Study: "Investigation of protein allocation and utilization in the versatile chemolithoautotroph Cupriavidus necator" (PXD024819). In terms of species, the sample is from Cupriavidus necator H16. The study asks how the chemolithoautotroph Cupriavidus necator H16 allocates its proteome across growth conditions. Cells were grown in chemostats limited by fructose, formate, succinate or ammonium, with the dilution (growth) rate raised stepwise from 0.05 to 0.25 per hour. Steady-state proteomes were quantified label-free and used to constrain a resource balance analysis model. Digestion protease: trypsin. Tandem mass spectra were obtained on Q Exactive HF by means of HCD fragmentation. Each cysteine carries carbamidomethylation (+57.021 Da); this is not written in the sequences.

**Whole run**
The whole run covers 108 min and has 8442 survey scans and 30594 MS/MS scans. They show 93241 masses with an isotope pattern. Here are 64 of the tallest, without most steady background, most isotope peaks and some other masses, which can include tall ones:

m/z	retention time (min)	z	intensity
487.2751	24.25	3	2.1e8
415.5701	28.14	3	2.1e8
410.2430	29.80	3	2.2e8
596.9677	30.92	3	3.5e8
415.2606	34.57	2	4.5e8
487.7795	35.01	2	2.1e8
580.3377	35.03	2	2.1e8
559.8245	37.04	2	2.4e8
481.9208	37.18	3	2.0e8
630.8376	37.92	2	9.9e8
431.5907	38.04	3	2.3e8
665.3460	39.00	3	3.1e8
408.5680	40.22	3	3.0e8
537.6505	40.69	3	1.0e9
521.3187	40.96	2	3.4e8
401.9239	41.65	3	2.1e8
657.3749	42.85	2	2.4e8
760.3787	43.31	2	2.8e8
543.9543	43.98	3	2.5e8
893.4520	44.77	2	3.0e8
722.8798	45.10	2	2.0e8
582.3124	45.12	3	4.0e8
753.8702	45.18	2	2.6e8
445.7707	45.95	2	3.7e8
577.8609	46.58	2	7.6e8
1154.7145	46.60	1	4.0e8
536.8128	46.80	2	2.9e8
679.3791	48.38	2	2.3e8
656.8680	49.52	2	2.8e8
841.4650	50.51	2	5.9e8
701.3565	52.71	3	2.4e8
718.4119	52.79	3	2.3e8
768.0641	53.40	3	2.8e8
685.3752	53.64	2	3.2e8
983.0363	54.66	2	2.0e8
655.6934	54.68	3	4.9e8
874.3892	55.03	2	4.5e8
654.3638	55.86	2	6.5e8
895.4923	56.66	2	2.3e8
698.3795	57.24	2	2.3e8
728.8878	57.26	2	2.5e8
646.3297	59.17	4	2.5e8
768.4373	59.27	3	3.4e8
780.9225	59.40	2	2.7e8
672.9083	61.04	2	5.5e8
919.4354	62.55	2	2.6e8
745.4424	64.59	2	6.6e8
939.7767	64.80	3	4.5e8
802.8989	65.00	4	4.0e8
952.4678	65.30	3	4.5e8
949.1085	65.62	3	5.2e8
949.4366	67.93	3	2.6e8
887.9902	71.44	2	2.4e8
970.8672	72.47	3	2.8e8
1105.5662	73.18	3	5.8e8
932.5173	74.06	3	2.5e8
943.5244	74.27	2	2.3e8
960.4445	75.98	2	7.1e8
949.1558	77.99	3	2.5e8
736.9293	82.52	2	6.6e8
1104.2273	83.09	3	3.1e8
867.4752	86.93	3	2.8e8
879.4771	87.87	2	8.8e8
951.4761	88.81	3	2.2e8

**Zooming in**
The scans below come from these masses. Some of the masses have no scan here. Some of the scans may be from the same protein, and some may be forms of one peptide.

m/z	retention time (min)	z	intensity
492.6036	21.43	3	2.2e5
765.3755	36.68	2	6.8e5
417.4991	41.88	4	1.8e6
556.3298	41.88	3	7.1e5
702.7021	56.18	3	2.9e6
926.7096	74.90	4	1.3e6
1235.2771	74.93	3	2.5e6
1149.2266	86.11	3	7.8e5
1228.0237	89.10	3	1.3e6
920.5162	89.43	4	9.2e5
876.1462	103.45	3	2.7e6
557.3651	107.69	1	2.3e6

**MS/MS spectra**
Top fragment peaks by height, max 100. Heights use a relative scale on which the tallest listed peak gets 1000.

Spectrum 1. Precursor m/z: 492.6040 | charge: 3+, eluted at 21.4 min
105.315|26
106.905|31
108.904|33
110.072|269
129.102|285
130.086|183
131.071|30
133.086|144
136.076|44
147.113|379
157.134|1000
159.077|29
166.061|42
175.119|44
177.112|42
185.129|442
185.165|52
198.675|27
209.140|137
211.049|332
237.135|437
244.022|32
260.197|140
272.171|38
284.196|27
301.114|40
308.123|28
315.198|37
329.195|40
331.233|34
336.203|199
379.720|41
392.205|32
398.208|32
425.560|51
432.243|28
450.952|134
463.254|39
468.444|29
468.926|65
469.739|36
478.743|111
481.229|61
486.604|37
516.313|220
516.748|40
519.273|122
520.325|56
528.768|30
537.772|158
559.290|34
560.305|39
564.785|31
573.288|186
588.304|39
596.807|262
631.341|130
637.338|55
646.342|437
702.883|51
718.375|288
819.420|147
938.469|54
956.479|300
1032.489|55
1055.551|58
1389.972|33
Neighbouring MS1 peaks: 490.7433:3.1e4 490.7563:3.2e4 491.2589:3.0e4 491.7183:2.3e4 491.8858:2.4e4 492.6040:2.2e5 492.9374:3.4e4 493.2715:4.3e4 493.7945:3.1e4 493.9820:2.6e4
Sequence: ALVHVHTSN(deam)NAALK
Match confidence: good, 95%
Source protein: Ferredoxin--NADP reductase 1 (H16_A1199, Q0KCD1)
Fragment assignments: 157.134 a2 | 185.129 b2 | 237.135 internal-VH | 646.342 y12^2 | 147.113 y1 | 956.479 y9 | 718.375 y7 | 129.102 y1-H2O | 110.072 Imm-H | 596.807 y11^2 | 516.313 y5 | 336.203 internal-VHV | 573.288 b11^2 | 130.086 y1-NH3 | 537.772 b10^2 | 819.420 y8 | 260.197 y2 | 209.140 internal-VH-CO | 631.341 y6 | 519.273 y10-H2O^2 | 478.743 y9^2 | 468.926 y13^3 | 1055.551 y10 | 520.325 b5 | 637.338 y12-H2O^2 | 938.469 y9-H2O | 702.883 y13^2 | 379.720 b7^2 | 301.114 internal-N(deam)NA | 329.195 b6^2 | 486.604 parent-H2O^3 | 469.739 y9-H2O^2 | 331.233 y3 | 398.208 y11^3 | 528.768 b10-H2O^2 | 284.196 b3

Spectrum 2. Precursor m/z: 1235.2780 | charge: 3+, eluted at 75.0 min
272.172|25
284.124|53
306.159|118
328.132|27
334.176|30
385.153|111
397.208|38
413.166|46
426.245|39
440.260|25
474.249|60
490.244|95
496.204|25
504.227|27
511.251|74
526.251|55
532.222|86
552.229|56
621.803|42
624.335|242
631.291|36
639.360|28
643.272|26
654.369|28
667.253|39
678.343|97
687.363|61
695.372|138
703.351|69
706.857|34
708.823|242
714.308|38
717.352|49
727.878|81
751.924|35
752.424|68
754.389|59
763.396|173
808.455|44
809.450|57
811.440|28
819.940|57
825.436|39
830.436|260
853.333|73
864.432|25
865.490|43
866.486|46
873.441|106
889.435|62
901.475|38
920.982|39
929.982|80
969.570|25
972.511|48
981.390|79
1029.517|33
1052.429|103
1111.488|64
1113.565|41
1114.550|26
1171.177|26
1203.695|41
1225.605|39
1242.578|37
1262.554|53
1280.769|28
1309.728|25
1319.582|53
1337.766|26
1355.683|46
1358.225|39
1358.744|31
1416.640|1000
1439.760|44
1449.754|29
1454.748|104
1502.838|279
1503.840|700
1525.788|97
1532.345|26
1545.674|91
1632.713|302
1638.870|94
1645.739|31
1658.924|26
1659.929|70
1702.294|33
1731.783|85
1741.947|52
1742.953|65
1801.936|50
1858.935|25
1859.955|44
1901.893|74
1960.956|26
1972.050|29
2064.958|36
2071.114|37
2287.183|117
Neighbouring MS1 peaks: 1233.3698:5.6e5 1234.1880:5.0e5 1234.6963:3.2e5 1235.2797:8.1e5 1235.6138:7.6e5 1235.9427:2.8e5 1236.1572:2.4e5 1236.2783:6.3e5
Sequence: TRDGSTVLPADELVALYGLVSEPGPIAQWDMDMR with an M+1 precursor
Match confidence: firm, 99%
Source protein: Ferredoxin--NADP reductase 1 (H16_A1199, Q0KCD1)
Fragment assignments: 1416.640 y12 | 1632.713 y14 | 830.436 b8 | 708.823 y12^2 | 763.396 b15^2 | 306.159 y2 | 2287.183 b22 | 1454.748 b14 | 1052.429 y8 | 1525.788 b15 | 678.343 b13^2 | 1638.870 b16 | 1545.674 y13 | 1731.783 y15 | 727.878 b14^2 | 929.982 b18^2 | 981.390 y7 | 1901.893 y17 | 853.333 y6 | 754.389 b15-H2O^2 | 819.940 b16^2 | 552.229 y4 | 526.251 internal-PADEL | 284.124 internal-PAD | 1262.554 y10 | 1319.582 y11 | 1801.936 b17 | 717.352 b7 | 413.166 internal-PADE | 1355.683 b13 | 621.803 b12^2 | 1113.565 b11 | 667.253 y5 | 920.982 b18-H2O^2 | 397.208 internal-LPAD | 901.475 b17^2 | 2071.114 b20 | 2064.958 y18 | 334.176 internal-LYG | 1972.050 b19 | 1858.935 b18

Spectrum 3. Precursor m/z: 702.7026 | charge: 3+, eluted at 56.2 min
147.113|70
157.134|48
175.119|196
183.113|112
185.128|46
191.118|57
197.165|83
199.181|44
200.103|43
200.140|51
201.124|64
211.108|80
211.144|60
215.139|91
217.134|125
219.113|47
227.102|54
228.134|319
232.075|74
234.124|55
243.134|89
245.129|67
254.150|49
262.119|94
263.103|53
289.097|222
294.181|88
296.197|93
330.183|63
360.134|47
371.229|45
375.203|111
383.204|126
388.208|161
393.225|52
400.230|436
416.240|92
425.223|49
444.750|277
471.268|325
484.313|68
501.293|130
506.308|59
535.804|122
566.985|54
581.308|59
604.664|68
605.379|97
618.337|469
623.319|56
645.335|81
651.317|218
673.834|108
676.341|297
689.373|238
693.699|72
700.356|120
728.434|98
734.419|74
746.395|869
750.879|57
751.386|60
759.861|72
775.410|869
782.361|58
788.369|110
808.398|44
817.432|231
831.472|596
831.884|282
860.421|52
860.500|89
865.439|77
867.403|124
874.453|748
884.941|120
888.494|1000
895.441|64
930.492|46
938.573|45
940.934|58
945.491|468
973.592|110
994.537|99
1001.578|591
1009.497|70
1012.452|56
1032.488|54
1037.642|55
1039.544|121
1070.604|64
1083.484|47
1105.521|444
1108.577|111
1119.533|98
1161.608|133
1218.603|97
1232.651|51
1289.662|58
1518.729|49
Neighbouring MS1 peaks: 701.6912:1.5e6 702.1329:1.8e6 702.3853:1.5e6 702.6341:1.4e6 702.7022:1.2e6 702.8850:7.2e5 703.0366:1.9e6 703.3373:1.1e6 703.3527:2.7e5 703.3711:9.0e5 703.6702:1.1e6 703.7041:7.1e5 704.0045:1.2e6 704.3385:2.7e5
Sequence: RFDVSAVLICAGAGAFAPQR
Match confidence: firm, 99%
Source protein: Ferredoxin--NADP reductase 1 (H16_A1199, Q0KCD1)
Fragment assignments: 888.494 b8 | 746.395 y7 | 775.410 b7 | 874.453 y9 | 1001.578 b9 | 618.337 y5 | 945.491 y10 | 1105.521 y11 | 400.230 y3 | 471.268 y4 | 676.341 b6 | 444.750 b8^2 | 689.373 y6 | 817.432 y8 | 289.097 internal-CAG | 175.119 y1 | 388.208 b7^2 | 1161.608 b10 | 501.293 b9^2 | 383.204 y3-NH3 | 700.356 b14-H2O^2 | 1218.603 y12 | 860.500 a8 | 645.335 b12^2 | 232.075 internal-CA | 581.308 b10^2 | 1289.662 b12 | 191.118 internal-AF-CO | 263.103 internal-FD | 1232.651 b11 | 219.113 internal-AF | 360.134 internal-CAGA | 371.229 internal-SAVL | 200.103 internal-AGA

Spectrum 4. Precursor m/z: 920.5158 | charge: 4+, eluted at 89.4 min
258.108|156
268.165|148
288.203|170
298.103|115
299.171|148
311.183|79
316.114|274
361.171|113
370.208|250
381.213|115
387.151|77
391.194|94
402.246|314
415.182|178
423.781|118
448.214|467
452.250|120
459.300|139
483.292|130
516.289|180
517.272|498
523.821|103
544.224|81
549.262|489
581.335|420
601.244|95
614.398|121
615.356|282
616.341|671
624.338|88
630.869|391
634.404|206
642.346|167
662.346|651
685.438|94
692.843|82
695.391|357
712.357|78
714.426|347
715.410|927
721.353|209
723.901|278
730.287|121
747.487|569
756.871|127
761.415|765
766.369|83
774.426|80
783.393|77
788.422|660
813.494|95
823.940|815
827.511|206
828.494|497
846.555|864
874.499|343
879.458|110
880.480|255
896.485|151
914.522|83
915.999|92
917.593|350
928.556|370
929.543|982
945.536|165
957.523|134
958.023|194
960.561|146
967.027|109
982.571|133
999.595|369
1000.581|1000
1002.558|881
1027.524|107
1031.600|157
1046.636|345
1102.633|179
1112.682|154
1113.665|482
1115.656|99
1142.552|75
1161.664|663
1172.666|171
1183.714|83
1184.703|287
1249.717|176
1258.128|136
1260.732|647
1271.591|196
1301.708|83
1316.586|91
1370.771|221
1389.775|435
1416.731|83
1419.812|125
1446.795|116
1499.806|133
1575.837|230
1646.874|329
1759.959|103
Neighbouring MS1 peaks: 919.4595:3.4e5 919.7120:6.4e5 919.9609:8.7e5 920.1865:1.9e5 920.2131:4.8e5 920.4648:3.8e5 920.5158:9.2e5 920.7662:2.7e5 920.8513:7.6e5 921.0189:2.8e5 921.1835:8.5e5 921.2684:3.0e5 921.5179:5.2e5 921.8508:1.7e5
Sequence: STATPLAPTPVTTTDVLIVGAGPVGLFAAFQAGVLGLR
Match confidence: good, 90%
Source protein: Ferredoxin--NADP reductase 1 (H16_A1199, Q0KCD1)
Fragment assignments: 1161.664 y24-H2O^2 | 1102.633 y11 | 288.203 y2 | 642.346 b7 | 1031.600 y10 | 960.561 y9 | 1419.812 y14 | 614.398 y6 | 361.171 b4 | 813.494 y8 | 685.438 y7 | 624.338 b7-H2O

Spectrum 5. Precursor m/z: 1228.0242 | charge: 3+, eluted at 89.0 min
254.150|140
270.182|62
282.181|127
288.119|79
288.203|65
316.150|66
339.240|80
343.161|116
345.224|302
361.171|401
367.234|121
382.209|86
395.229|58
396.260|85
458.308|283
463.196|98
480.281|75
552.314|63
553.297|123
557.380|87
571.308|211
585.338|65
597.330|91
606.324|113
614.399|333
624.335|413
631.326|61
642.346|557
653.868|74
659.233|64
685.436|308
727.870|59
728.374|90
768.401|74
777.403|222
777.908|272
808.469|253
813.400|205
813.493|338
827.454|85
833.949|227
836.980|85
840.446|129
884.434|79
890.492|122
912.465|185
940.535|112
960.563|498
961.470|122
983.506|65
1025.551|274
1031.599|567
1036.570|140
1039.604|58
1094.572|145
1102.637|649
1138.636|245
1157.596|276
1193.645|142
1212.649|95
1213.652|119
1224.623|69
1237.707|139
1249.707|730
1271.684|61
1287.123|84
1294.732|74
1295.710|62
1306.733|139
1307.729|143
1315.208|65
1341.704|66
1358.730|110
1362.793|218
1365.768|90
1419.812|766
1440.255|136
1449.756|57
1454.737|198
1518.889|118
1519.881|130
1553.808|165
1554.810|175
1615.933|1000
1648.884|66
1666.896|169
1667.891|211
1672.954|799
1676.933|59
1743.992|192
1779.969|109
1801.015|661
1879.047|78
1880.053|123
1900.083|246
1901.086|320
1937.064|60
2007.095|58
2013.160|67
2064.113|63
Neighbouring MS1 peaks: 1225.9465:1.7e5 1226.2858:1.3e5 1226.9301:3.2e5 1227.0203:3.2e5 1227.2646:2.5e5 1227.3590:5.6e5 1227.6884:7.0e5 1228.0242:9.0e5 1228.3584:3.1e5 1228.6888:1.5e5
Sequence: STATPLAPTPVTTTDVLIVGAGPVGLFAAFQAGVLGLR with an M+3 precursor
Match confidence: firm, 99%
Source protein: Ferredoxin--NADP reductase 1 (H16_A1199, Q0KCD1)
Fragment assignments: 1615.933 y16 | 1672.954 y17 | 1419.812 y14 | 1249.707 y12 | 1801.015 y19 | 1102.637 y11 | 1031.599 y10 | 642.346 b7 | 960.563 y9 | 624.335 b7-H2O | 361.171 b4 | 813.493 y8 | 614.399 y6 | 1901.086 y20 M+1 | 685.436 y7 | 345.224 y3 | 458.308 y4 | 808.469 y16^2 | 1900.083 y20 | 1362.793 y13 | 1667.891 b17 M+1 | 571.308 b6 | 1454.737 b15 | 1743.992 y18 | 1554.810 b16 M+1 | 1666.896 b17 | 1553.808 b16 | 254.150 internal-GPV | 1036.570 b11 | 1519.881 y15 M+1 | 840.446 b9 | 282.181 internal-PLA | 553.297 b6-H2O | 1880.053 b19 M+1 | 367.234 internal-PVGL | 1518.889 y15 | 343.161 b4-H2O | 1779.969 b18 | 557.380 y5 | 836.980 y17^2 | 1879.047 b19 | 480.281 internal-PLAPT | 2013.160 y21 | 316.150 internal-TDV | 1648.884 b17-H2O | 585.338 internal-PVGLFA | 288.203 y2 | 2064.113 b22 | 270.182 internal-IVG | 395.229 internal-PTPV | 2007.095 b21

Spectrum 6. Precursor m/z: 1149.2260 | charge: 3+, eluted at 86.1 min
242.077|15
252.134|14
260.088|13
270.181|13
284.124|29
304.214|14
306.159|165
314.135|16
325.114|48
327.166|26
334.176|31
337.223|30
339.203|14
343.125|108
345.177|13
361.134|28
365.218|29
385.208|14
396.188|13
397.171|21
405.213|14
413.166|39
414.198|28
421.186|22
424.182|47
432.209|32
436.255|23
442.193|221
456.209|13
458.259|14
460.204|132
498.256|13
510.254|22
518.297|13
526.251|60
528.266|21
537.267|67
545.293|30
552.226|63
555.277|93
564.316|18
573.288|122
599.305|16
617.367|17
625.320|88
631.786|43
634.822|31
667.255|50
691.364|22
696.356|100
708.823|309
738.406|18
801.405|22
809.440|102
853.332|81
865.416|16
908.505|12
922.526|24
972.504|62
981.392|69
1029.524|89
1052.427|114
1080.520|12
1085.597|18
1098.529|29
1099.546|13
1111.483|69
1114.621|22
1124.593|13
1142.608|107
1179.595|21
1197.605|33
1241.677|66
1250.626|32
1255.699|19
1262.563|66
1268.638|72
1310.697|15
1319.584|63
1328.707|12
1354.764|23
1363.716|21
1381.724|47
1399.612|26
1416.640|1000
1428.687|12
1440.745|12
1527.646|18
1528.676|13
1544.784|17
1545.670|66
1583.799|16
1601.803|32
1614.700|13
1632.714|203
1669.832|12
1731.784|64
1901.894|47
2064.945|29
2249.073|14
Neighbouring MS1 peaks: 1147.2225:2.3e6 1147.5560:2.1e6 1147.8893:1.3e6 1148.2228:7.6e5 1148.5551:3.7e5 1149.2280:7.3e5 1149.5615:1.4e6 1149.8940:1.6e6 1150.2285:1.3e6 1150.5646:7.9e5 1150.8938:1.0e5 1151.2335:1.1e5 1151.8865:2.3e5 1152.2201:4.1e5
Sequence: DGSTVLPADELVALYGLVSEPGPIAQWDMDMR
Match confidence: firm, 99%
Source protein: Ferredoxin--NADP reductase 1 (H16_A1199, Q0KCD1)
Fragment assignments: 1416.640 y12 | 708.823 y12^2 | 442.193 b5-H2O | 1632.714 y14 | 306.159 y2 | 460.204 b5 | 573.288 b6 | 1052.427 y8 | 343.125 b4-H2O | 555.277 b6-H2O | 625.320 internal-PADELV | 853.332 y6 | 1268.638 b13 | 981.392 y7 | 1262.563 y10 | 1545.670 y13 | 1731.784 y15 | 1319.584 y11 | 552.226 y4 | 526.251 internal-PADEL | 667.255 y5 | 1381.724 b14 | 1901.894 y17 | 631.786 y10^2 | 413.166 internal-PADE | 1197.605 b12 | 432.209 a5 | 1250.626 b13-H2O | 1601.803 b16 | 334.176 internal-LYG | 545.293 a6 | 1098.529 b11 | 284.124 internal-PAD | 365.218 internal-PGPI | 2064.945 y18 | 361.134 b4 | 1399.612 y12-NH3 | 436.255 internal-PGPIA | 421.186 y3 | 1179.595 b12-H2O | 1363.716 b14-H2O | 564.316 internal-PGPIAQ | 1544.784 b15 | 314.135 internal-SEP | 1583.799 b16-H2O | 242.077 b3-H2O | 252.134 internal-PGP | 2249.073 y20 | 339.203 internal-GPIA | 405.213 internal-ALYG | 1614.700 y14-H2O | 270.181 internal-GLV | 260.088 b3 | 345.177 internal-GSTV | 1428.687 y26-NH3^2 | 1080.520 b11-H2O

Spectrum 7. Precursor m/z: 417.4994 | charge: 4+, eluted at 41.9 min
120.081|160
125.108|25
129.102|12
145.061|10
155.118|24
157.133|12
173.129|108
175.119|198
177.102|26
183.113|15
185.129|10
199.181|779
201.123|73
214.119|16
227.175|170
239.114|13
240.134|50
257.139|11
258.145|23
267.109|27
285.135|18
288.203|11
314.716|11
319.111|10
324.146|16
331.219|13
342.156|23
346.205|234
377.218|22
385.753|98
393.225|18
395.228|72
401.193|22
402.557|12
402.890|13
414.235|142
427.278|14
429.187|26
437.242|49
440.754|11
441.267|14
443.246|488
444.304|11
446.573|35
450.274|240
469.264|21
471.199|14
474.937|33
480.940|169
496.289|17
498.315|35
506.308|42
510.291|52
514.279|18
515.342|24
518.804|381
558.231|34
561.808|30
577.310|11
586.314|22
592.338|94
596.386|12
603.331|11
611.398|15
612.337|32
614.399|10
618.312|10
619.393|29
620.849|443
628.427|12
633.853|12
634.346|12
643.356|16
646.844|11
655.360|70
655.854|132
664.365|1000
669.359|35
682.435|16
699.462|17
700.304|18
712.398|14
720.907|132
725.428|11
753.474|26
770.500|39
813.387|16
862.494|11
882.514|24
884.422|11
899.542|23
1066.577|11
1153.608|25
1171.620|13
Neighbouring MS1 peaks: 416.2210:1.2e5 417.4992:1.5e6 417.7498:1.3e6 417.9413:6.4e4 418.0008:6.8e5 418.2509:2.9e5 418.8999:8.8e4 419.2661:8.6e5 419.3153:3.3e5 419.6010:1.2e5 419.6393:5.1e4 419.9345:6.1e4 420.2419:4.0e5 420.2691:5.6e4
Sequence: LILSGFHEAALALRR
Match confidence: firm, 99%
Source protein: Ferredoxin--NADP reductase 1 (H16_A1199, Q0KCD1)
Fragment assignments: 664.365 y12^2 | 199.181 a2 | 443.246 y12^3 | 620.849 y11^2 | 518.804 y9^2 | 450.274 y8^2 | 346.205 y9^3 | 175.119 y1 | 227.175 b2 | 480.940 y13^3 | 120.081 Imm-F | 414.235 y11^3 | 655.854 y12-NH3^2 | 720.907 y13^2 | 173.129 internal-LS-CO | 385.753 y7^2 | 592.338 y10^2 | 201.123 internal-LS | 395.228 y10^3 | 655.360 y12-H2O^2 | 510.291 y9-NH3^2 | 240.134 internal-LSG-H2O | 770.500 y7 | 498.315 y4-NH3 | 612.337 b12^2 | 267.109 internal-HE | 753.474 y7-NH3 | 429.187 internal-SGFH | 882.514 y8-NH3 | 515.342 y4 | 342.156 internal-GFH | 899.542 y8 | 258.145 internal-LSG | 285.135 internal-FH | 699.462 y6 | 682.435 y6-NH3 | 183.113 internal-LS-H2O | 611.398 y5-NH3 | 427.278 y3-NH3 | 471.199 internal-GFHE | 712.398 y13-NH3^2 | 441.267 y8-H2O^2 | 331.219 y2 | 239.114 internal-HE-CO | 157.133 internal-AL-CO | 628.427 y5 | 444.304 y3 | 257.139 internal-FH-CO | 603.331 b12-H2O^2 | 314.716 y5^2 | 145.061 internal-SG | 185.129 internal-AL

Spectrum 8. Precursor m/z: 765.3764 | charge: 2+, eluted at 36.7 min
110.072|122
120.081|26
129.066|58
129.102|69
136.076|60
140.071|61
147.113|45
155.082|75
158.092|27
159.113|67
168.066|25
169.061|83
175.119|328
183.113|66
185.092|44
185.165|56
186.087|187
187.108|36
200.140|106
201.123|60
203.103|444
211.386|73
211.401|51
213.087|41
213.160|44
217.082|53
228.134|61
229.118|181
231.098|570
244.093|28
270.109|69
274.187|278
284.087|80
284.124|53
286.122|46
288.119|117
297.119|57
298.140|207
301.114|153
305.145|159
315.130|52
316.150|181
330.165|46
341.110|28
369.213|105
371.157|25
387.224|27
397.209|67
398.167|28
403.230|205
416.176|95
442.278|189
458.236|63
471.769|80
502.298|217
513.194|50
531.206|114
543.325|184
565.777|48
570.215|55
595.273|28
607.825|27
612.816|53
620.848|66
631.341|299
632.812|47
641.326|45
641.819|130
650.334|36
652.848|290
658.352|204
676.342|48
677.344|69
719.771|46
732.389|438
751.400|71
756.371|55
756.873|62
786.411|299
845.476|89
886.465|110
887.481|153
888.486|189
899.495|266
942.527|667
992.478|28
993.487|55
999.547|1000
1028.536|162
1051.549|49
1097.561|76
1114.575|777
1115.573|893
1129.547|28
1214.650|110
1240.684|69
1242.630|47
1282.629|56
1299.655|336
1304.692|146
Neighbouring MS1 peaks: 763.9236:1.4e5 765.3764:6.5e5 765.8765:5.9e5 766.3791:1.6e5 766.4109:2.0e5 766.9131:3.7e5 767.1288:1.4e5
Sequence: TEGQDGPLTEVEVR
Match confidence: firm, 99%
Source protein: Ferredoxin--NADP reductase 1 (H16_A1199, Q0KCD1)
Fragment assignments: 999.547 y9 | 1115.573 y10 M+1 | 1114.575 y10 | 942.527 y8 | 231.098 b2 | 203.103 a2 | 732.389 y6 | 1299.655 y12 | 175.119 y1 | 631.341 y5 | 274.187 y2 | 502.298 y4 | 403.230 y3 | 186.087 internal-GQ | 229.118 internal-EV | 301.114 internal-GQD | 641.819 y12-NH3^2 | 288.119 b3 | 531.206 b5 | 369.213 internal-GPLT | 416.176 b4 | 845.476 y7 | 471.769 y8^2 | 155.082 internal-GP | 270.109 b3-H2O | 756.873 parent-H2O^2 M+1 | 201.123 internal-EV-CO | 297.119 internal-EGQ-H2O | 1282.629 y12-NH3 | 756.371 parent-H2O^2 | 570.215 b6-H2O | 612.816 y11-H2O^2 | 315.130 internal-EGQ | 513.194 b5-H2O | 1242.630 y11 | 330.165 internal-TEV | 641.326 y12-H2O^2 | 213.087 b2-H2O | 650.334 y12^2 | 244.093 internal-QD | 398.167 b4-H2O | 158.092 y1-NH3

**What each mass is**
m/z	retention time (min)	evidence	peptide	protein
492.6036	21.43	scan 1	ALVHVHTSN(deam)NAALK	H16_A1199
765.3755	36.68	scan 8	TEGQDGPLTEVEVR	H16_A1199
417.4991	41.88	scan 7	LILSGFHEAALALRR	H16_A1199
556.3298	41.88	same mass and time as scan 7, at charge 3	LILSGFHEAALALRR	H16_A1199
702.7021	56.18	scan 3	RFDVSAVLICAGAGAFAPQR	H16_A1199
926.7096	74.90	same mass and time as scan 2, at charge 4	TRDGSTVLPADELVALYGLVSEPGPIAQWDMDMR with an M+1 precursor	H16_A1199
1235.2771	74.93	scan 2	TRDGSTVLPADELVALYGLVSEPGPIAQWDMDMR with an M+1 precursor	H16_A1199
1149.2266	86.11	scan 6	DGSTVLPADELVALYGLVSEPGPIAQWDMDMR	H16_A1199
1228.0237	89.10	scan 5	STATPLAPTPVTTTDVLIVGAGPVGLFAAFQAGVLGLR with an M+3 precursor	H16_A1199
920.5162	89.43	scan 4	STATPLAPTPVTTTDVLIVGAGPVGLFAAFQAGVLGLR	H16_A1199
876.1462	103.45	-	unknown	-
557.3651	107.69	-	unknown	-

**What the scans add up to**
- Scans 1, 2, 3, 4, 5, 6, 7 and 8: 7 peptides of Ferredoxin--NADP reductase 1 (H16_A1199, Q0KCD1). These scans cover residues 2-39, 127-146, 238-285, 318-332 and 342-355 of its 361 residues.